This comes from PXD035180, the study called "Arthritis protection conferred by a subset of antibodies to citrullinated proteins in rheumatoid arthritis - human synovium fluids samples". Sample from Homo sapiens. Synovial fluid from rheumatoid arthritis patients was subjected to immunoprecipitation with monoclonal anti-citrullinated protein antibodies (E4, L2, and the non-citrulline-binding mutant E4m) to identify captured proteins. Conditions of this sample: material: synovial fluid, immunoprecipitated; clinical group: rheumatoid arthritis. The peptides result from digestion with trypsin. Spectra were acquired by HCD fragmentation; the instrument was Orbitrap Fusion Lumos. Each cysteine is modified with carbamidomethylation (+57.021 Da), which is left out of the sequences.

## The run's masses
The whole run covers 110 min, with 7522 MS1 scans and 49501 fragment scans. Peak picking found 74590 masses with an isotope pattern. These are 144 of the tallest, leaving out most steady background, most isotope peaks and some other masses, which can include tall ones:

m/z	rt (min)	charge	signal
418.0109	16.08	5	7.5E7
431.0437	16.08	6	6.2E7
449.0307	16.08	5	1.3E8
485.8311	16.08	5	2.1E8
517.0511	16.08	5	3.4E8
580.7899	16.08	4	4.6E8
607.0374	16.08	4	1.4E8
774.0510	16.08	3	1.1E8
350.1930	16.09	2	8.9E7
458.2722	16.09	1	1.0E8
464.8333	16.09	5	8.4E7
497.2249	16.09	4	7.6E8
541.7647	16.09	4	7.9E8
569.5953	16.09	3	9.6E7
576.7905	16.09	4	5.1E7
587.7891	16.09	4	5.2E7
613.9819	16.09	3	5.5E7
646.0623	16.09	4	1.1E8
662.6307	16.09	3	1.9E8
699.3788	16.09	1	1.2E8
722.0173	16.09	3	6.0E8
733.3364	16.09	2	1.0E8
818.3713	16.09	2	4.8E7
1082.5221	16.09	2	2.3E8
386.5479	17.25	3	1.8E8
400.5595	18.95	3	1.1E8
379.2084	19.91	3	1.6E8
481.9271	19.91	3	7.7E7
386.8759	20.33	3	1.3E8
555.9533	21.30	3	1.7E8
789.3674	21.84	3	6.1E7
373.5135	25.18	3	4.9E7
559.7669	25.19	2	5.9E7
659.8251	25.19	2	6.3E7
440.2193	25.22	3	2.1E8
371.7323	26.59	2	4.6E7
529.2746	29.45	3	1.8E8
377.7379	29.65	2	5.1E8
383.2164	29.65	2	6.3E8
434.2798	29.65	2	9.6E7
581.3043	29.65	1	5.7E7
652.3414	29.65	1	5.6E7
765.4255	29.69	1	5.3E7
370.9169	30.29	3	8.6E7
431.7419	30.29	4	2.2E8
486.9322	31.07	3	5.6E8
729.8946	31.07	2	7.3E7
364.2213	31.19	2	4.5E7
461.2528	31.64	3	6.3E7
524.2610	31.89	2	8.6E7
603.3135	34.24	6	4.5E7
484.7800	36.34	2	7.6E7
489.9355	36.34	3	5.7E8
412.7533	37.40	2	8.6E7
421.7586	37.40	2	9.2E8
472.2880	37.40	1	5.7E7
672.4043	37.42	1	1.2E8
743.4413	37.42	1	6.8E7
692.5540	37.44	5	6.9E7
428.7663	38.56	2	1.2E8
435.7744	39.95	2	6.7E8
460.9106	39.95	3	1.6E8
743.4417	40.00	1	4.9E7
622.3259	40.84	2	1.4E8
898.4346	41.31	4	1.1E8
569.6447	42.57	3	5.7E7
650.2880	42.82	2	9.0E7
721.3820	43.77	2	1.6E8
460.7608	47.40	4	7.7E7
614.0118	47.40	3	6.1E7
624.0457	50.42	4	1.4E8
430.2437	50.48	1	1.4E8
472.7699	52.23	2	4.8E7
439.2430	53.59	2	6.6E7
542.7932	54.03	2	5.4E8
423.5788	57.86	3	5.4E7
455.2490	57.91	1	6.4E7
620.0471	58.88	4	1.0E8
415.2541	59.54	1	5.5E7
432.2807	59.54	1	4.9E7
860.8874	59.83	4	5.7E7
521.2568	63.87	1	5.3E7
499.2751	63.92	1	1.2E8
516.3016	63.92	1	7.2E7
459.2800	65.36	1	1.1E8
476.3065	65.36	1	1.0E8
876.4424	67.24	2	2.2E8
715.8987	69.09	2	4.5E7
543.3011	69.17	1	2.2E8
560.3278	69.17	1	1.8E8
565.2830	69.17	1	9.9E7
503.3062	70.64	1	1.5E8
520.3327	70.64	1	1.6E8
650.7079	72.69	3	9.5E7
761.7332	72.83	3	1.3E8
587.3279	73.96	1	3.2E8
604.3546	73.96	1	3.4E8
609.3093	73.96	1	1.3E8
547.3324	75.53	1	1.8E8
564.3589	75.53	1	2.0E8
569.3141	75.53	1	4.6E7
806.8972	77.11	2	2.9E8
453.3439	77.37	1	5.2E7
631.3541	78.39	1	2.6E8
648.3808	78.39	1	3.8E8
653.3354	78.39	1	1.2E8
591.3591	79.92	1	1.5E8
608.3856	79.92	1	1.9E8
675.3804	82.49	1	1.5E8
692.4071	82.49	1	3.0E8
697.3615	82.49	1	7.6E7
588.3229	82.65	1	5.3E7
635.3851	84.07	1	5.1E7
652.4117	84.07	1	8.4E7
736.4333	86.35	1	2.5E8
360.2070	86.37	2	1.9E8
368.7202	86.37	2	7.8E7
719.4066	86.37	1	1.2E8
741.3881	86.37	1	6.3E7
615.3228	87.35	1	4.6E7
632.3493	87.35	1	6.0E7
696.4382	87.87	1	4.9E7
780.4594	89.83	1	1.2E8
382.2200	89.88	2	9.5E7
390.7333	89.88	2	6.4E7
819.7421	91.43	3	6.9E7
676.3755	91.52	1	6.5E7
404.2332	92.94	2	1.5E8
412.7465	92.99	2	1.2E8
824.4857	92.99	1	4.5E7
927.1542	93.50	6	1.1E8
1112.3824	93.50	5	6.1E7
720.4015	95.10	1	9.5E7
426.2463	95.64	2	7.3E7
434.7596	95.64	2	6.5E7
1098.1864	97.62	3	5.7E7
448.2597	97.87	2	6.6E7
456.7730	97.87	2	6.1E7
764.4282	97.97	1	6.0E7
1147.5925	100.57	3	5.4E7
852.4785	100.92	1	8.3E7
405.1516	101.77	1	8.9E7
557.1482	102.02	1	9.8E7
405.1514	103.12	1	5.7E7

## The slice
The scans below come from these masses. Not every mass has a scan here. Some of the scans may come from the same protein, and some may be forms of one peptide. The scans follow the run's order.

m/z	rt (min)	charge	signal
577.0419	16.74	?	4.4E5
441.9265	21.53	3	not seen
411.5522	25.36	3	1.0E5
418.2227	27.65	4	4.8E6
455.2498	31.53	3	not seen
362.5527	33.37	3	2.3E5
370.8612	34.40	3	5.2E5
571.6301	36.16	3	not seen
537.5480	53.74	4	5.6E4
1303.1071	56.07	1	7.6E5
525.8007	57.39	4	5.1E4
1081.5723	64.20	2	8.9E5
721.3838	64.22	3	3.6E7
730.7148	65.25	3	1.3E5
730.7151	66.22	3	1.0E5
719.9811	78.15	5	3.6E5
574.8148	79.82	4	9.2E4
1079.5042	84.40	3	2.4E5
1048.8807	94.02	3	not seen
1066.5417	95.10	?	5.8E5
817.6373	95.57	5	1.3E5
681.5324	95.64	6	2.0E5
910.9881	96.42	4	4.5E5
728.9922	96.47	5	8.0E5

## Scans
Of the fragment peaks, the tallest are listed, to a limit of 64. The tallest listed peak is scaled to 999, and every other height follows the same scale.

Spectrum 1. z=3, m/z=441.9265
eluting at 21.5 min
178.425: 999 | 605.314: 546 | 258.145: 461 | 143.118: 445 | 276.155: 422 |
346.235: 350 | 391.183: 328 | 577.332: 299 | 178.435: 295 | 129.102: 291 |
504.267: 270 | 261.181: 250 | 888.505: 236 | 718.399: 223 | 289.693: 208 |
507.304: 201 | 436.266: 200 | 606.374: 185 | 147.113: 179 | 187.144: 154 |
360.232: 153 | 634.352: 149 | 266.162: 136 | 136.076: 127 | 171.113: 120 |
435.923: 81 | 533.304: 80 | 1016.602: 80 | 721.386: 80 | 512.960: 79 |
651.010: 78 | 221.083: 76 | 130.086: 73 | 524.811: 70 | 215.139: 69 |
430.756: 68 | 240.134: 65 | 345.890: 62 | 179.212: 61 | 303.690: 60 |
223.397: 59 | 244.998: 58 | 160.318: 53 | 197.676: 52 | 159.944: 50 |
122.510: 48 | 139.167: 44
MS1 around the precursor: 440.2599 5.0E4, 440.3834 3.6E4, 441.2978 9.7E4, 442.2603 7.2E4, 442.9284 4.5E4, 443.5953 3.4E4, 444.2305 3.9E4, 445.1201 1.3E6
Rank 1: AVHKAVLTIDEK (0.99)
Protein: Alpha-1-antitrypsin (SERPINA1, P01009)
Fragment annotation:
129.102	y1-H2O
130.086	y1-NH3
143.118	a2
147.113	y1
171.113	b2
187.144	internal-LT-CO
215.139	internal-LT
258.145	y2-H2O
266.162	internal-HK
276.155	y2
303.690	b6²⁺
360.232	b7²⁺
391.183	y3
435.923	prec-H2O³⁺
436.266	b4
504.267	y4
507.304	b5
524.811	b10²⁺
577.332	y10²⁺
605.314	y5
606.374	b6
718.399	y6
888.505	y8
1016.602	y9

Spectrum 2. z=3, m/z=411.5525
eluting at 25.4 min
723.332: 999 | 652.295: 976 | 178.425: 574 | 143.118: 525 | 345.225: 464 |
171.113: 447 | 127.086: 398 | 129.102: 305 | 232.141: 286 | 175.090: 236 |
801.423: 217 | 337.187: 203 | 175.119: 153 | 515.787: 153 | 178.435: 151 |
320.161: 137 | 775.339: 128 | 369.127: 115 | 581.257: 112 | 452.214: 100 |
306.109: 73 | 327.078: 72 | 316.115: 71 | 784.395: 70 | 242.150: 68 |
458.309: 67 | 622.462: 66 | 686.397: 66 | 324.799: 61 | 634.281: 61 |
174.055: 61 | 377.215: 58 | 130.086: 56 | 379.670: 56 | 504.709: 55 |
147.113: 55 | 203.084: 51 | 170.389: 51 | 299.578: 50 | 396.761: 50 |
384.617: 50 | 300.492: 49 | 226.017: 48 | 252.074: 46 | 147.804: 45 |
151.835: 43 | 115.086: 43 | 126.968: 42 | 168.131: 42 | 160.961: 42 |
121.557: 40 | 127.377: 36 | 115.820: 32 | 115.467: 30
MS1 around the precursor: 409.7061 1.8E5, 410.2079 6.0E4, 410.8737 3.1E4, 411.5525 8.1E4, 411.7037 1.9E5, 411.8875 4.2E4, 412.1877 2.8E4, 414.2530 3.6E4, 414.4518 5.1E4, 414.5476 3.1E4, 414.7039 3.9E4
Rank 1: AMTKDNNLLGR (0.99)
Protein: Heat shock 70 kDa protein 1A (HSPA1A, P0DMV8) (or a close relative)
Fragment annotation:
175.090	a2
175.119	y1
203.084	b2
232.141	y2
345.225	y3
458.309	y4
515.787	y9²⁺
686.397	y6
775.339	b7
784.395	y7-NH3
801.423	y7

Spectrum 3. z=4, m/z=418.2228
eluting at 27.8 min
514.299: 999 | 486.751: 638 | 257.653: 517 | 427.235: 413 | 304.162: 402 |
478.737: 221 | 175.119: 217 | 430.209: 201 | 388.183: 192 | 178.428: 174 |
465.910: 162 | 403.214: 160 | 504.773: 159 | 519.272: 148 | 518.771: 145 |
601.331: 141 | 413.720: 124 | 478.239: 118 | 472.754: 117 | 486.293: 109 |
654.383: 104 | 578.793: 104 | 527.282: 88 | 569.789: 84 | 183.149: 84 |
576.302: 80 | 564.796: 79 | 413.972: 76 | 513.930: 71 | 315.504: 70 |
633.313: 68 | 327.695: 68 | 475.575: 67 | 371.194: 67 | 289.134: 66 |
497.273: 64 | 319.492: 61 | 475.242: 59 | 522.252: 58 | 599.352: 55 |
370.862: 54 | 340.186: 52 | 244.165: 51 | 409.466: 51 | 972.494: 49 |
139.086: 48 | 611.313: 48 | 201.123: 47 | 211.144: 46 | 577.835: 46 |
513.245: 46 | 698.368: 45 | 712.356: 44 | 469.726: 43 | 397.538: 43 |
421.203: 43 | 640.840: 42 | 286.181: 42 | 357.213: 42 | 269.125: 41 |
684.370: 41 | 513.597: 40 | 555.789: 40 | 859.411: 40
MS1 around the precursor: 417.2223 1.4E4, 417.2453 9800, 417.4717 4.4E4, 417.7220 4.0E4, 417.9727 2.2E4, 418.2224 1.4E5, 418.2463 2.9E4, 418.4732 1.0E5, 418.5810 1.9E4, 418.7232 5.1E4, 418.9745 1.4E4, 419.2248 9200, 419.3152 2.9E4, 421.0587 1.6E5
Rank 1: CKVNNKDLPSPIER (0.99)
Fragment annotation:
175.119	y1
183.149	internal-LP-CO
211.144	internal-LP
257.653	y4²⁺
289.134	b2
304.162	y2
340.186	internal-PIE
357.213	internal-KDL
413.720	prec-H2O⁴⁺
413.972	prec-H2O⁴⁺ 13C
421.203	b7-H2O²⁺
430.209	b7²⁺
478.239	b8-NH3²⁺
486.751	b8²⁺
497.273	y4-NH3
514.299	y4
569.789	b10-H2O²⁺
576.302	y10-NH3²⁺
578.793	b10²⁺
601.331	y5
859.411	b7
972.494	b8

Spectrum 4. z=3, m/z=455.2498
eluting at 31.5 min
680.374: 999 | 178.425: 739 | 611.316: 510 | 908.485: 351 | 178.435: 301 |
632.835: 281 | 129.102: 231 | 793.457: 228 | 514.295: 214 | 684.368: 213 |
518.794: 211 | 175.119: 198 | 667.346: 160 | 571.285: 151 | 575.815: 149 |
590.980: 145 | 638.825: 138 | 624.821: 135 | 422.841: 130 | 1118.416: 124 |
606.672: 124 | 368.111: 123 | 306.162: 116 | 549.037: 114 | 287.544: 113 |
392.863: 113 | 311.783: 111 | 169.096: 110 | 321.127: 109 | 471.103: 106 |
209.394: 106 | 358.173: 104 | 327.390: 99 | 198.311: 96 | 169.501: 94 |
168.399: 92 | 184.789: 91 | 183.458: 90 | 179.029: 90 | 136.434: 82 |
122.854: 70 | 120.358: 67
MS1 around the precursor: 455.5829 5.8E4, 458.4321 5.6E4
Rank 1: VNNKDLPS[Dehydrated]PIER (0.85) / other (0.15)
Fragment annotation:
175.119	y1
358.173	internal-NKD
514.295	y4
518.794	y9²⁺
571.285	b5
575.815	y10²⁺
632.835	y11²⁺
667.346	b6-NH3
680.374	y6
684.368	b6
793.457	y7
908.485	y8

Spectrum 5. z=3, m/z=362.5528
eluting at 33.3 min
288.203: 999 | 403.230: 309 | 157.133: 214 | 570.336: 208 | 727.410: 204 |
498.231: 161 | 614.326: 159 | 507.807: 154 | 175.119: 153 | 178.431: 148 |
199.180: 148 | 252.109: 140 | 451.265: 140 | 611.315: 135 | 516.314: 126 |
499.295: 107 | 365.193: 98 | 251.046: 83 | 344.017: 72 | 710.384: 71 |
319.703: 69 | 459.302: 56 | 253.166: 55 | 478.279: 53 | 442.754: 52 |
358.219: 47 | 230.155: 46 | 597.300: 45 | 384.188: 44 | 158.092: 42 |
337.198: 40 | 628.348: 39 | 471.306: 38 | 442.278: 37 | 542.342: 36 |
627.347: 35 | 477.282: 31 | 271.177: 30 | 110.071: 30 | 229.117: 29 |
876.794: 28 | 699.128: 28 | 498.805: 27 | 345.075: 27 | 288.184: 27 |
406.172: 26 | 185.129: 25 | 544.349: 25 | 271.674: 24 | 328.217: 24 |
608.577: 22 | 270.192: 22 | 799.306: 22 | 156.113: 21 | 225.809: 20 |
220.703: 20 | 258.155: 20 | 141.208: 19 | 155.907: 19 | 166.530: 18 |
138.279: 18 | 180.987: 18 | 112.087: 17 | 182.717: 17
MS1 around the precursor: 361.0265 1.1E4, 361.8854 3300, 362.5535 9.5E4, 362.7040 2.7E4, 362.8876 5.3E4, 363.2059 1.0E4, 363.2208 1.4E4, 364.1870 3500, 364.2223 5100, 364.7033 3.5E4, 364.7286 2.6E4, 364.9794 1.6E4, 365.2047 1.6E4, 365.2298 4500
Rank 1: ALRTQLDLR (0.99)
Protein: Phospholipid transfer protein (PLTP, P55058)
Fragment annotation:
112.087	imm. R-NH3
157.133	a2
158.092	y1-NH3
175.119	y1
185.129	b2
229.117	internal-LD
258.155	internal-RT
270.192	y2-H2O
271.177	y2-NH3
288.203	y2
403.230	y3
442.278	b4
442.754	y7-NH3²⁺
451.265	y7²⁺
498.805	y8-H2O²⁺
507.807	y8²⁺
516.314	y4
542.342	a5
570.336	b5
627.347	y5-NH3
727.410	y6-H2O

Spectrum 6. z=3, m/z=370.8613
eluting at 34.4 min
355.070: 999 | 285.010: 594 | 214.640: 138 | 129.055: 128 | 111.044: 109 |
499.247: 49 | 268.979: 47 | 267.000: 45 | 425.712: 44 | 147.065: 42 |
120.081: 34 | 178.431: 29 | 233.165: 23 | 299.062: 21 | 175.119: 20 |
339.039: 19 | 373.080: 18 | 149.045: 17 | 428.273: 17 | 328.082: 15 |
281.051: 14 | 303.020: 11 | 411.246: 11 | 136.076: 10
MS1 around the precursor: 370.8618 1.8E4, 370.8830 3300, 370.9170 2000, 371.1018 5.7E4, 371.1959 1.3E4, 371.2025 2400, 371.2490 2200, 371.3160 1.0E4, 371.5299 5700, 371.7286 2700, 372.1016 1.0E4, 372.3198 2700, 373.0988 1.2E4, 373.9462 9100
Rank 1: IFGSYDPRR (0.90)
Protein: Cathepsin G (CTSG, P08311)
Fragment annotation:
120.081	imm. F
136.076	imm. Y
175.119	y1
214.640	y3²⁺
233.165	a2
411.246	y3-NH3
425.712	y7²⁺
428.273	y3
499.247	y8²⁺

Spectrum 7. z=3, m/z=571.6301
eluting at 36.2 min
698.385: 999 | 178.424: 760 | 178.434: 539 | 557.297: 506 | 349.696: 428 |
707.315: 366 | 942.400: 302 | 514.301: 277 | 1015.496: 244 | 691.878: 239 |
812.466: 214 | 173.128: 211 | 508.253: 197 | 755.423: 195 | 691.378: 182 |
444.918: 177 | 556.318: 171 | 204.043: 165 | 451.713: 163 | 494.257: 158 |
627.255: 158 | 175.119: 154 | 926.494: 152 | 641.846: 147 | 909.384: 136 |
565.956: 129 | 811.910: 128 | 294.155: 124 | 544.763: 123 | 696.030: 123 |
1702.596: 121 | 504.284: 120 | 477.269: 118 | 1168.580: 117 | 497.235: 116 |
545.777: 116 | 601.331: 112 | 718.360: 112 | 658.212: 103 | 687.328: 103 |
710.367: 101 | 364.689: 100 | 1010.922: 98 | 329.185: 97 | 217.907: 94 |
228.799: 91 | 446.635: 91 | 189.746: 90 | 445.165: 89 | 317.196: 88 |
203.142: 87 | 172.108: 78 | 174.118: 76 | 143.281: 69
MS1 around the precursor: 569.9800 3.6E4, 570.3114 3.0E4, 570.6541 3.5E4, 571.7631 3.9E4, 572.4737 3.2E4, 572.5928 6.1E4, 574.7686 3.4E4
Relative to scan 3, the neutral mass is about 43.01 Da heavier. Shared peaks include that scan's y1, y4 and y5. Shifted by that mass, divided by the ion's charge: that scan's b7²⁺ to 451.713, b8 to 1015.496, b8²⁺ to 508.253.
Rank 1: [Carbamyl]-CKVNNKDLPSPIER (0.90)
Fragment annotation:
175.119	y1
204.043	b1
349.696	y6²⁺
451.713	b7²⁺
508.253	b8²⁺
514.301	y4
565.956	prec-NH3³⁺
601.331	y5
641.846	y11²⁺
691.378	y12²⁺
691.878	y12²⁺ 13C
698.385	y6
755.423	y13²⁺
926.494	y8
1015.496	b8

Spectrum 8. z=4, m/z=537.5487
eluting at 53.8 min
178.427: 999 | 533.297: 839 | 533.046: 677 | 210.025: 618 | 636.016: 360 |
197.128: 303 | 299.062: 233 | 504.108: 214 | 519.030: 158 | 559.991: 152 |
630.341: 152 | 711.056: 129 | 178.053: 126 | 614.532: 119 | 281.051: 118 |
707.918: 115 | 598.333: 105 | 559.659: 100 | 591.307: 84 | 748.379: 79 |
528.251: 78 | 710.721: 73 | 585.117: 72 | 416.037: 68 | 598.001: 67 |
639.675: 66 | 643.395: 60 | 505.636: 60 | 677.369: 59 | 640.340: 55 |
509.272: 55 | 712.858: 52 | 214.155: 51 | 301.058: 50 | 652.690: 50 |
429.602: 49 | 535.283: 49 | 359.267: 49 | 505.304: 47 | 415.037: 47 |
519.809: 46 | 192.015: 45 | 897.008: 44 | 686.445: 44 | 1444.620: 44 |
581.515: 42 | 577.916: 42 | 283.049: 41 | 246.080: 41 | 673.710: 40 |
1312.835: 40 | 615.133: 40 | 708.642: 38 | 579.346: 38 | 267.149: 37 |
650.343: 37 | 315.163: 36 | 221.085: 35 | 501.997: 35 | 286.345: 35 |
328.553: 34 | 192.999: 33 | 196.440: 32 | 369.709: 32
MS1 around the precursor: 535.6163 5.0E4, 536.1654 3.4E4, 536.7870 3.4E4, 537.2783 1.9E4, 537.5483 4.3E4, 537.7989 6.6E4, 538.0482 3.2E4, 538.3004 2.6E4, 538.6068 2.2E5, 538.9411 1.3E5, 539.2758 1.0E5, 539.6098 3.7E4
Rank 1: QINDYVEKGTQGKIVDLVK (0.99)
Protein: Alpha-1-antitrypsin (SERPINA1, P01009)
Fragment annotation:
214.155	a2
359.267	y3
505.304	y14³⁺
505.636	y14³⁺ 13C
533.046	prec-H2O⁴⁺
533.297	prec-NH3⁴⁺
559.659	y15³⁺
559.991	y15³⁺ 13C
579.346	y11²⁺
598.001	y16³⁺
598.333	y16³⁺ 13C
636.016	y17³⁺
643.395	y12²⁺
673.710	y18³⁺
686.445	y6
707.918	y13²⁺

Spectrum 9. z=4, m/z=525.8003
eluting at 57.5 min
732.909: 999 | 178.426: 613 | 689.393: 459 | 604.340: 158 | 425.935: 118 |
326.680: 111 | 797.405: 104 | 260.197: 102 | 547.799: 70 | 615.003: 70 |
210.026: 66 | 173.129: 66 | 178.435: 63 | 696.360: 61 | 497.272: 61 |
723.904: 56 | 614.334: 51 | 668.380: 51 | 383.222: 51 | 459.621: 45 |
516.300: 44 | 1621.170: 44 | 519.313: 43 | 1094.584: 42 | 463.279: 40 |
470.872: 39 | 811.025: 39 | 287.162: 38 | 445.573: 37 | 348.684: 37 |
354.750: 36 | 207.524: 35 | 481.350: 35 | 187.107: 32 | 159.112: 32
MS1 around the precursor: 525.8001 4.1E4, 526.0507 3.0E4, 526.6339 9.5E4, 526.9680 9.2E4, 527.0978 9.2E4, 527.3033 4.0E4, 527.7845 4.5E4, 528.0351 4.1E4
Rank 1: RSASLHLPKLSITGTYDLK (0.90)
Protein: Alpha-1-antitrypsin (SERPINA1, P01009)
Fragment annotation:
260.197	y2
326.680	b6²⁺
348.684	y6²⁺
383.222	b7²⁺
614.334	b17³⁺
668.380	y12²⁺
696.360	y6
797.405	y7

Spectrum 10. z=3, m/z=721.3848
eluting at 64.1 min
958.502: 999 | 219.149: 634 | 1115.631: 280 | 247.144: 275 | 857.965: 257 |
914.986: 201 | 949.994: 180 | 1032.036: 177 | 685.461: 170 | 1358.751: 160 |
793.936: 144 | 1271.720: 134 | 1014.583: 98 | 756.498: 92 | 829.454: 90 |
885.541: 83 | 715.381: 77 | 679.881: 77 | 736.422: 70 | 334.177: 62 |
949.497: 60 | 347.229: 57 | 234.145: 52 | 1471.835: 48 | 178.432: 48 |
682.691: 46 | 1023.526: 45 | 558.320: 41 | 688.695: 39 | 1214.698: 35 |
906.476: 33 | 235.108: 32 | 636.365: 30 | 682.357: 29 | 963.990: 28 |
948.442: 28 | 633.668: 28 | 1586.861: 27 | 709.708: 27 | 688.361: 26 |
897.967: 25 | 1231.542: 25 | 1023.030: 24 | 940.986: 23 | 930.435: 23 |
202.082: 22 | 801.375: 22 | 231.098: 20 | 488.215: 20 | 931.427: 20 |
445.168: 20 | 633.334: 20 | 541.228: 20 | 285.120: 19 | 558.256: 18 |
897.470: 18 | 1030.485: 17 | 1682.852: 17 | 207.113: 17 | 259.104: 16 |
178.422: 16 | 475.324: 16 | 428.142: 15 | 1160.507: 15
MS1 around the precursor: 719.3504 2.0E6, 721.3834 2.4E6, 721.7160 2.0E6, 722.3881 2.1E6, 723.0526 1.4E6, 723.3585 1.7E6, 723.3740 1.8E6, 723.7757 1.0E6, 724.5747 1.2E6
Rank 1: VFSNGADLSGVTEEAPLKLSK (0.99)
Protein: Alpha-1-antitrypsin (SERPINA1, P01009)
Fragment annotation:
202.082	internal-SN
207.113	internal-FS-CO
219.149	a2
231.098	internal-TE
234.145	y2
235.108	internal-FS
247.144	b2
259.104	internal-SNG
334.177	b3
347.229	y3
475.324	y4
488.215	b5-NH3
558.320	y10²⁺
636.365	y12²⁺
679.881	y13²⁺
685.461	y6
688.361	y20³⁺
688.695	y20³⁺ 13C
715.381	prec-H2O³⁺
736.422	y14²⁺
756.498	y7
793.936	y15²⁺
829.454	y16²⁺
857.965	y17²⁺
885.541	y8
906.476	y18-NH3²⁺
914.986	y18²⁺
930.435	b10-H2O
948.442	b10
949.497	y19-H2O²⁺
949.994	y19-NH3²⁺
958.502	y19²⁺
1014.583	y9
1023.030	y20-H2O²⁺
1023.526	y20-NH3²⁺
1030.485	b11-NH3
1032.036	y20²⁺
1115.631	y10
1214.698	y11
1271.720	y12
1358.751	y13
1471.835	y14
1586.861	y15

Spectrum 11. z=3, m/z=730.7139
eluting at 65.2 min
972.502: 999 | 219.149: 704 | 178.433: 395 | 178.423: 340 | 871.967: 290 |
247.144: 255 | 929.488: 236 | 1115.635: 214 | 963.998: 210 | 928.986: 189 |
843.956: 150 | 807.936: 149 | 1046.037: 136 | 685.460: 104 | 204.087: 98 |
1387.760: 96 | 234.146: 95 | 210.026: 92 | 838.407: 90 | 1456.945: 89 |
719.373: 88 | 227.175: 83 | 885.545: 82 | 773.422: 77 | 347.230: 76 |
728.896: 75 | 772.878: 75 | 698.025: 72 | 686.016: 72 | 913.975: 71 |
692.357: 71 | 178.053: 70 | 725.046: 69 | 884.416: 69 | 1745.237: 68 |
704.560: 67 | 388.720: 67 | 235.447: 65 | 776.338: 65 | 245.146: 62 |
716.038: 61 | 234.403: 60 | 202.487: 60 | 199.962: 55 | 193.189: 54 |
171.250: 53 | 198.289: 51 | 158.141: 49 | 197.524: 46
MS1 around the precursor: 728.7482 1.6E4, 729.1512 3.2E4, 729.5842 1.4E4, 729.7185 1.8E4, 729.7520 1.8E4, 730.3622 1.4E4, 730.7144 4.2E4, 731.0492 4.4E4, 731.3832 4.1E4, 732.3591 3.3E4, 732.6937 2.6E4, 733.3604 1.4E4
Relative to scan 10, the neutral mass is about 27.99 Da heavier. Shared peaks include scan 10's b2, y2, y3, y6, y8 and y10. Shifted by that mass, divided by the ion's charge: scan 10's y15²⁺ to 807.936, y17²⁺ to 871.967, y18²⁺ to 928.986, y19²⁺ to 972.502, y20²⁺ to 1046.037.
Rank 1: VFSNGADLS[Formyl]GVTEEAPLKLSK (0.80) / other (0.20)
Protein: Alpha-1-antitrypsin (SERPINA1, P01009), if the peptide is right
Fragment annotation:
219.149	a2
234.146	y2
247.144	b2
347.230	y3
685.460	y6
725.046	prec-NH3³⁺
807.936	y15²⁺
871.967	y17²⁺
885.545	y8
928.986	y18²⁺
929.488	y18²⁺ 13C
963.998	y19-NH3²⁺
972.502	y19²⁺
1046.037	y20²⁺
1115.635	y10

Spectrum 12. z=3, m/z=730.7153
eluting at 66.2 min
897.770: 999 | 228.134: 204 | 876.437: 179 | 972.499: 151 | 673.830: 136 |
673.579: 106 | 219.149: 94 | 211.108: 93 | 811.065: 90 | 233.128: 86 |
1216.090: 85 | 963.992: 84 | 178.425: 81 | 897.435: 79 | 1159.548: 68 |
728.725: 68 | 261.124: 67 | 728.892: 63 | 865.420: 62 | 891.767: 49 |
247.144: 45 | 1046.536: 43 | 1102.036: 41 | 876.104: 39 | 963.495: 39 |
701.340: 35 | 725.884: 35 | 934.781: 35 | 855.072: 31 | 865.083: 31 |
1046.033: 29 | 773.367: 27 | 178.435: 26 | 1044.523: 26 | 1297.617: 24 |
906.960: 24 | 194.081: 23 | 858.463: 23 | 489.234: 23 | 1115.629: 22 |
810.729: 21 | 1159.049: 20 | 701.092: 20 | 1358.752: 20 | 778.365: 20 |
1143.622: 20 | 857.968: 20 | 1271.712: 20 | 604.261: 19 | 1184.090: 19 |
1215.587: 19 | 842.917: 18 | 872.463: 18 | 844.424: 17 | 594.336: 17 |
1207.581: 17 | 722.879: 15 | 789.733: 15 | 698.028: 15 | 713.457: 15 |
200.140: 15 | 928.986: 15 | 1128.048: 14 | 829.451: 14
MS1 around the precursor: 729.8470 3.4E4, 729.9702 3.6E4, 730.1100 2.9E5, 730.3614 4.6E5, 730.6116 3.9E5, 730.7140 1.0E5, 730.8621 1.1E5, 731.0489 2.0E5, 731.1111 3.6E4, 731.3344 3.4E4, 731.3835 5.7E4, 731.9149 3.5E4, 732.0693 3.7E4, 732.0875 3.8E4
Rank 1: VFS[Formyl]NGADLSGVTEEAPLKLSK (0.35) / other (0.65)
Protein: Alpha-1-antitrypsin (SERPINA1, P01009), if the peptide is right
Fragment annotation:
219.149	a2
247.144	b2
829.451	y16²⁺
857.968	y17²⁺
858.463	y17²⁺ 13C
963.495	y19-H2O²⁺
963.992	y19-NH3²⁺
972.499	y19²⁺
1046.033	y20²⁺
1046.536	y20²⁺ 13C
1115.629	y10
1271.712	y12
1358.752	y13

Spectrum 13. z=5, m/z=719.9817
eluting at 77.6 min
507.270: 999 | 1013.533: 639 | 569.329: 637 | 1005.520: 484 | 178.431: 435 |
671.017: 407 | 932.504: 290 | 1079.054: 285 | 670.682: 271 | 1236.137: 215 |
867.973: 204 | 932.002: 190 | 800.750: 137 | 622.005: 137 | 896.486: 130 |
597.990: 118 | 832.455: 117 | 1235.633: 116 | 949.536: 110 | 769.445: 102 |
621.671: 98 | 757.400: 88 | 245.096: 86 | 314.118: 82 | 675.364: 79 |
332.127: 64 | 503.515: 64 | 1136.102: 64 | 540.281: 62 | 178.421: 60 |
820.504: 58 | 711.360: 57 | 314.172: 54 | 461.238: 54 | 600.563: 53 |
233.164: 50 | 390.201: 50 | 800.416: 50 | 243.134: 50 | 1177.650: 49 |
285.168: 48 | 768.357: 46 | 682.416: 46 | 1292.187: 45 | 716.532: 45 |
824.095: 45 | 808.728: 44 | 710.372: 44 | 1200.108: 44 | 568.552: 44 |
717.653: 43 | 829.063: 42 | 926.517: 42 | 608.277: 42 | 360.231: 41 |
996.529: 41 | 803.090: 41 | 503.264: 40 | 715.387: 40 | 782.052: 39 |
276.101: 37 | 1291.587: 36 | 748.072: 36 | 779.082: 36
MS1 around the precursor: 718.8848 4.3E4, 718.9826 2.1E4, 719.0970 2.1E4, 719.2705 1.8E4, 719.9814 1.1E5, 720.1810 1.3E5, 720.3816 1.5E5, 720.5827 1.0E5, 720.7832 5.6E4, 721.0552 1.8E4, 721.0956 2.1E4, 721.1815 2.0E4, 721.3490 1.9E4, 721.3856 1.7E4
Rank 1: AVHKAVLTIDEKGTEAAGAM[Oxidation]FLEAIPM[Oxidation]SIPPEVK (0.90)
Protein: Alpha-1-antitrypsin (SERPINA1, P01009)
Fragment annotation:
243.134	internal-LE
245.096	internal-PM[Oxidation]
276.101	internal-GAM[Oxidation]
285.168	y5²⁺
314.118	internal-PM[Oxidation]S-H2O
314.172	internal-LEA
332.127	internal-PM[Oxidation]S
360.231	b7²⁺
390.201	internal-FLE
461.238	internal-FLEA
507.270	y9²⁺
569.329	y5
597.990	b18³⁺
621.671	b19³⁺
622.005	b19³⁺ 13C
670.682	b20³⁺
671.017	b20³⁺ 13C
682.416	y6
757.400	b22³⁺
769.445	y7
800.416	b23³⁺
800.750	b23³⁺ 13C
820.504	b8
824.095	b24³⁺
832.455	b16²⁺
867.973	b17²⁺
896.486	b18²⁺
932.002	b19²⁺
932.504	b19²⁺ 13C
949.536	y9-CH4SO
1005.520	b20²⁺
1013.533	y9
1079.054	b21²⁺
1177.650	b11
1200.108	b23²⁺
1235.633	b24²⁺
1236.137	b24²⁺ 13C
1292.187	b25²⁺

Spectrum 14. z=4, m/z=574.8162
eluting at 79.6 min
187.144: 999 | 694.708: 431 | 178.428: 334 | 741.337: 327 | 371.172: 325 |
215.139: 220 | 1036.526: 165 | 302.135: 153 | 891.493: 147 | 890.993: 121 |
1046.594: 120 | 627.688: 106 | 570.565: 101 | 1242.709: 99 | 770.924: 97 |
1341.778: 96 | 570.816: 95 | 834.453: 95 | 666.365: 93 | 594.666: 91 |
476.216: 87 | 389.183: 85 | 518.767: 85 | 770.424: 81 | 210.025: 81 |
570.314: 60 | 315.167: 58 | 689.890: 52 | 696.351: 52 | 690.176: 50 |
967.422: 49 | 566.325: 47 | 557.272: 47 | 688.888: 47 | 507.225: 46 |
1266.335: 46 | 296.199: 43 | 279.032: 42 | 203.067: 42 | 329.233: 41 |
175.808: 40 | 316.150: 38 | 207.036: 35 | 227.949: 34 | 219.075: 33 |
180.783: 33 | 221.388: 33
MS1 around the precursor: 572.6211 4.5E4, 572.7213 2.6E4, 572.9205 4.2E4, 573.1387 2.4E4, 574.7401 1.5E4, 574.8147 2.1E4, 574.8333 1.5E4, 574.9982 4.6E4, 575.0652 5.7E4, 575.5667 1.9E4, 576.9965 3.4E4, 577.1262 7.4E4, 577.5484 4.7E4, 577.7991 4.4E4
Rank 1: TLSDVLQYVKLPVVPHAECK (0.90)
Protein: Isoform 2 of Mannan-binding lectin serine protease 1 (MASP1, P48740-2)
Fragment annotation:
187.144	a2
203.067	internal-SD
215.139	b2
296.199	internal-PVV
302.135	internal-SDV
316.150	internal-LSD
371.172	y6²⁺
507.225	y4
518.767	y9²⁺
570.314	prec-H2O⁴⁺
570.565	prec-NH3⁴⁺
570.816	prec-NH3⁴⁺ 13C
688.888	y12²⁺
694.708	y18³⁺
741.337	y6
770.424	y13²⁺
770.924	y13²⁺ 13C
834.453	y14²⁺
890.993	y15²⁺
891.493	y15²⁺ 13C
1036.526	y9
1242.709	b11-H2O

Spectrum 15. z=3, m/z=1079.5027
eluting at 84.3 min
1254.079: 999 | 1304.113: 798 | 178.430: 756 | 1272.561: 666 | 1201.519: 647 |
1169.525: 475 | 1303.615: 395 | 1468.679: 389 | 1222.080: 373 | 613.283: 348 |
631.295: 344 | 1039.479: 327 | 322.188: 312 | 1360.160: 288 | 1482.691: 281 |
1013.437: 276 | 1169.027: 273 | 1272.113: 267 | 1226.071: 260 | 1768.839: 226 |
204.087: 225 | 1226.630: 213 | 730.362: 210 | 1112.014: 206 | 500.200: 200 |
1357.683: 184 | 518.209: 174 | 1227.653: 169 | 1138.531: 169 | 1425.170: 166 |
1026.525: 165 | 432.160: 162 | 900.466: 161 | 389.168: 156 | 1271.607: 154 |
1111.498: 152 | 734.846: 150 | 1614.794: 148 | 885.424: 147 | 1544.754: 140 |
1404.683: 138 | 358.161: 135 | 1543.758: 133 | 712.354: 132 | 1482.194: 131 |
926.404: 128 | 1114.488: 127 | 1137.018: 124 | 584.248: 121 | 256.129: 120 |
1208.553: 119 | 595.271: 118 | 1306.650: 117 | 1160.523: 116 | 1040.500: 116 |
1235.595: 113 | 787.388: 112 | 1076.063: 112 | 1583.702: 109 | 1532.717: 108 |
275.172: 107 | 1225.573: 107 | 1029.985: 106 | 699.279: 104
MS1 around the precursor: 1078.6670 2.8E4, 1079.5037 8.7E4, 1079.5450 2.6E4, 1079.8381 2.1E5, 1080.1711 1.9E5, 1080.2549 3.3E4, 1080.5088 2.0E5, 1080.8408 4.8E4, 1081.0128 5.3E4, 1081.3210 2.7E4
Rank 1: SSVDELVGIDYSLM[Oxidation]KDPVASTSNLDM[Oxidation]DFR (0.99)
Protein: Phospholipid transfer protein (PLTP, P55058)
Fragment annotation:
256.129	b3-H2O
322.188	y2
358.161	internal-DEL
389.168	b4
500.200	b5-H2O
518.209	b5
584.248	y4
613.283	b6-H2O
631.295	b6
699.279	y5
712.354	b7-H2O
730.362	b7
734.846	y13²⁺
787.388	b8
900.466	b9
926.404	y7
1013.437	y8
1029.985	y18²⁺
1111.498	y19²⁺
1114.488	y9
1160.523	y20-NH3²⁺
1169.027	y20²⁺
1169.525	y20²⁺ 13C
1201.519	y10
1208.553	y11-CH4SO
1222.080	y22-CH4SO²⁺
1225.573	y21²⁺
1226.071	y21²⁺ 13C
1254.079	y22²⁺
1271.607	y23-CH4SO²⁺
1272.113	y23-CH4SO²⁺ 13C
1272.561	y11
1303.615	y23²⁺
1304.113	y23²⁺ 13C
1360.160	y24²⁺
1404.683	y13-CH4SO
1468.679	y13
1482.194	y26²⁺
1482.691	y26²⁺ 13C
1583.702	y14
1768.839	b16
Likely also present: IMNGEADAMSLDGGFVYIAGK (2+), giving y3 275.172, y10 1026.525, y13 1357.683, y15 1543.758, y16 1614.794

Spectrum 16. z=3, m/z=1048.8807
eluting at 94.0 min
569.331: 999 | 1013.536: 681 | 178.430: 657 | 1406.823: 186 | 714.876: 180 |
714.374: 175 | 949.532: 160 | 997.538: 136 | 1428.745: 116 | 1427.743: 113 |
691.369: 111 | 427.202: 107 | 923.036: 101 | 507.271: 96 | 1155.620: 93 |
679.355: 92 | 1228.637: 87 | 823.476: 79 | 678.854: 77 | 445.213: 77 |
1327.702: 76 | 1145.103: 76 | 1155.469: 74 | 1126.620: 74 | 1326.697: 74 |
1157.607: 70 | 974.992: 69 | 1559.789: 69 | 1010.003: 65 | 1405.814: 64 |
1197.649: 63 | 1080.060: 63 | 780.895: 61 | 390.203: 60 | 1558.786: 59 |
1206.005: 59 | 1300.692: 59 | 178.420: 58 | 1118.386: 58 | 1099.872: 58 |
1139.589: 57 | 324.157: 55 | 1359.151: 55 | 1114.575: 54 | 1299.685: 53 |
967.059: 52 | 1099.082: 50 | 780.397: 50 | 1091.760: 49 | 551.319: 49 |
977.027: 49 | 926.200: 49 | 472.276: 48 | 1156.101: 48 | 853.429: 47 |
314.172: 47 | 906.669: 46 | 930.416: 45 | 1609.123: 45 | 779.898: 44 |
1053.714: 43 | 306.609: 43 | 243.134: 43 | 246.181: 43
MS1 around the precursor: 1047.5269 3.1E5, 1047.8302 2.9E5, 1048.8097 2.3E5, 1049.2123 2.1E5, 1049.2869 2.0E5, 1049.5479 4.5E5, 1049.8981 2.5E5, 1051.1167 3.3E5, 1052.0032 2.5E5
Relative to scan 13, this peptide measures about 451.25 Da lighter. Shared peaks include that scan's y5, y9 and y9²⁺. Shifted by that mass, divided by the ion's charge: scan 13's b20²⁺ to 779.898 (b16²⁺ here), b21²⁺ to 853.429 (b17²⁺ here), b24²⁺ to 1010.003 (b20²⁺ here).
Rank 1: AVLTIDEKGTEAAGAMFLEAIPM[Oxidation]SIPPEVK (0.90)
Protein: Alpha-1-antitrypsin (SERPINA1, P01009)
Fragment annotation:
243.134	internal-LE
246.181	y2
314.172	internal-LEA
324.157	internal-PPE
390.203	internal-FLE
445.213	internal-IPM[Oxidation]S
472.276	y4
507.271	y9²⁺
551.319	y5-H2O
569.331	y5
678.854	b14²⁺
679.355	b14²⁺ 13C
714.374	b15²⁺
714.876	b15²⁺ 13C
779.898	b16²⁺
780.397	b16²⁺ 13C
780.895	b16²⁺ 13C2
853.429	b17²⁺
949.532	y9-CH4SO
1010.003	b20²⁺
1013.536	y9
1126.620	y10
1139.589	b11-H2O
1157.607	b11
1197.649	y11
1228.637	b12
1299.685	b13
1300.692	b13 13C
1326.697	y12
1327.702	y12 13C
1427.743	b15
1428.745	b15 13C
1558.786	b16
1559.789	b16 13C

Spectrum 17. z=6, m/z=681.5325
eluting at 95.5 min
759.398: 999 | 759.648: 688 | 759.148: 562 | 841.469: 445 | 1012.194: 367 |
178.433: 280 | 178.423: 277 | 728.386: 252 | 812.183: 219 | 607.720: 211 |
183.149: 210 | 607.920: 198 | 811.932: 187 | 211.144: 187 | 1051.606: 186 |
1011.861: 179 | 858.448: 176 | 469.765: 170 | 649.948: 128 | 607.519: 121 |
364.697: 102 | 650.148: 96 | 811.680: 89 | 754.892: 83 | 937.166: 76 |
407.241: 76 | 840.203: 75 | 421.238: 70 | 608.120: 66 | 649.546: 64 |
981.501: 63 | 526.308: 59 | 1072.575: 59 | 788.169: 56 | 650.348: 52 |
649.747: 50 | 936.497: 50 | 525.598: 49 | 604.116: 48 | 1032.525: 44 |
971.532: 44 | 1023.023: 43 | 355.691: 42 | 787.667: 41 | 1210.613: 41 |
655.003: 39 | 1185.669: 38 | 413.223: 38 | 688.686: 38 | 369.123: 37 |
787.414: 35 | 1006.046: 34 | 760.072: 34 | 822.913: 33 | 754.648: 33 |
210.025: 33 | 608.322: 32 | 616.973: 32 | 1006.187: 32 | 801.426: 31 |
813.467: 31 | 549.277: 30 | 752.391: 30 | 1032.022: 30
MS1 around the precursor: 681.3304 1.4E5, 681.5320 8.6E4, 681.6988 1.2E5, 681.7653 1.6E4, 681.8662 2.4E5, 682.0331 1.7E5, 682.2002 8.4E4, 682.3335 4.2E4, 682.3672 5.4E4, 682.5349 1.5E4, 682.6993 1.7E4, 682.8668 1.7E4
Rank 1: TWRGVQIPLPEGINFVHEVVTNHAGFLTIGADLHFAK (0.90)
Protein: Phospholipid transfer protein (PLTP, P55058)
Fragment annotation:
355.691	b6-H2O²⁺
364.697	b6²⁺
421.238	b7²⁺
469.765	b8²⁺
526.308	b9²⁺
728.386	b6
801.426	y7
841.469	b7
858.448	y8
936.497	y26³⁺
971.532	y9
1006.046	y19²⁺
1011.861	y28³⁺
1012.194	y28³⁺ 13C
1051.606	b9
1072.575	y10
1185.669	y11

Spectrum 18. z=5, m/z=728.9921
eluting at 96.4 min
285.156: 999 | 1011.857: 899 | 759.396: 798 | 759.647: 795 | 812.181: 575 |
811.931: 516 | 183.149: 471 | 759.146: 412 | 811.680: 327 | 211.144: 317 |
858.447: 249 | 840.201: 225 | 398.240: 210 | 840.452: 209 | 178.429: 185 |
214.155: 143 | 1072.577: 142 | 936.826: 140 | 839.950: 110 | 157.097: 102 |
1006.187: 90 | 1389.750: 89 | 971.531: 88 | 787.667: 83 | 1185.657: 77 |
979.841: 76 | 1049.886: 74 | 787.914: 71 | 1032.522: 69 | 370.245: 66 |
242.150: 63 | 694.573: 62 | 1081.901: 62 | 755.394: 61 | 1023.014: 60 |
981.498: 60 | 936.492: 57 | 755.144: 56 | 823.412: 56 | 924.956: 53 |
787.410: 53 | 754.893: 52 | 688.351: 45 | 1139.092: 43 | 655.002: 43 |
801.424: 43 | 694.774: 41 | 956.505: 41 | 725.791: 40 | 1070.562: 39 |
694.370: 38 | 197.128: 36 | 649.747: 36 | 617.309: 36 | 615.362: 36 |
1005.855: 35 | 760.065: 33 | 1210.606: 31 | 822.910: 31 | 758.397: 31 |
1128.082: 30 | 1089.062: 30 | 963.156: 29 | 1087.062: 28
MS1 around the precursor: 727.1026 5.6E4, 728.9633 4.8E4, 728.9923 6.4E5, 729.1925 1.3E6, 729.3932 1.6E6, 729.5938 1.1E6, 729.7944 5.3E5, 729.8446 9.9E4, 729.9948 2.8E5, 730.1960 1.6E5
Against scan 17, the neutral mass is about 443.23 Da lighter. Recurring here: scan 17's y7, y8, y9, y10, y11, y26³⁺ and y28³⁺. Moved by the same mass: scan 17's b6 to 285.156 (b3 here), b7 to 398.240 (b4 here).
Rank 1: GVQIPLPEGINFVHEVVTNHAGFLTIGADLHFAK (0.90)
Protein: Phospholipid transfer protein (PLTP, P55058)
Fragment annotation:
157.097	b2
242.150	internal-IGA
285.156	b3
370.245	a4
398.240	b4
615.362	y5
801.424	y7
858.447	y8
936.492	y26³⁺
936.826	y26³⁺ 13C
956.505	y18²⁺
971.531	y9
1011.857	y28³⁺
1070.562	y20²⁺
1072.577	y10
1081.901	y30³⁺
1139.092	y21²⁺
1185.657	y11
1389.750	y13

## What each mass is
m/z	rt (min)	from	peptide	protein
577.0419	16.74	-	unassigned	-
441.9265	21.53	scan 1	AVHKAVLTIDEK	SERPINA1
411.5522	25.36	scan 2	AMTKDNNLLGR	HSPA1A (or a close relative)
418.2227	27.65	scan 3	CKVNNKDLPSPIER	-
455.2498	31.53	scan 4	VNNKDLPS[Dehydrated]PIER	-
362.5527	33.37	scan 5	ALRTQLDLR	PLTP
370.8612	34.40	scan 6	IFGSYDPRR	CTSG
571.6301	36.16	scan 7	[Carbamyl]-CKVNNKDLPSPIER	-
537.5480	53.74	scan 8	QINDYVEKGTQGKIVDLVK	SERPINA1
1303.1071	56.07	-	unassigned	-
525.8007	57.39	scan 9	RSASLHLPKLSITGTYDLK	SERPINA1
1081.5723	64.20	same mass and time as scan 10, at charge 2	VFSNGADLSGVTEEAPLKLSK	SERPINA1
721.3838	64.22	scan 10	VFSNGADLSGVTEEAPLKLSK	SERPINA1
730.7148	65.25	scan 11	VFSNGADLS[Formyl]GVTEEAPLKLSK (uncertain)	SERPINA1, if the peptide is right
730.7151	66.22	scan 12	VFS[Formyl]NGADLSGVTEEAPLKLSK (only a guess)	SERPINA1, if the peptide is right
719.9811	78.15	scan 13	AVHKAVLTIDEKGTEAAGAM[Oxidation]FLEAIPM[Oxidation]SIPPEVK	SERPINA1
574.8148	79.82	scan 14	TLSDVLQYVKLPVVPHAECK	MASP1
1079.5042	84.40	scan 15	SSVDELVGIDYSLM[Oxidation]KDPVASTSNLDM[Oxidation]DFR	PLTP
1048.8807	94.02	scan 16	AVLTIDEKGTEAAGAMFLEAIPM[Oxidation]SIPPEVK	SERPINA1
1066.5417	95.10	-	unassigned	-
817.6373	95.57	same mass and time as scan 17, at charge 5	TWRGVQIPLPEGINFVHEVVTNHAGFLTIGADLHFAK	PLTP
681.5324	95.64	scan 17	TWRGVQIPLPEGINFVHEVVTNHAGFLTIGADLHFAK	PLTP
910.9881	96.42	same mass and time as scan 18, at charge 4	GVQIPLPEGINFVHEVVTNHAGFLTIGADLHFAK	PLTP
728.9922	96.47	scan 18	GVQIPLPEGINFVHEVVTNHAGFLTIGADLHFAK	PLTP

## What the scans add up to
- Scans 1, 8, 9, 10, 13 and 16: 6 peptides of Alpha-1-antitrypsin (SERPINA1, P01009). These scans cover residues 180-198, 306-324 and 335-389 of its 418 residues. Scans 11 and 12 may belong here too.
- Scans 5, 15, 17 and 18: 4 peptides of Phospholipid transfer protein (PLTP, P55058). These scans cover residues 207-235, 383-391 and 430-466 of its 493 residues.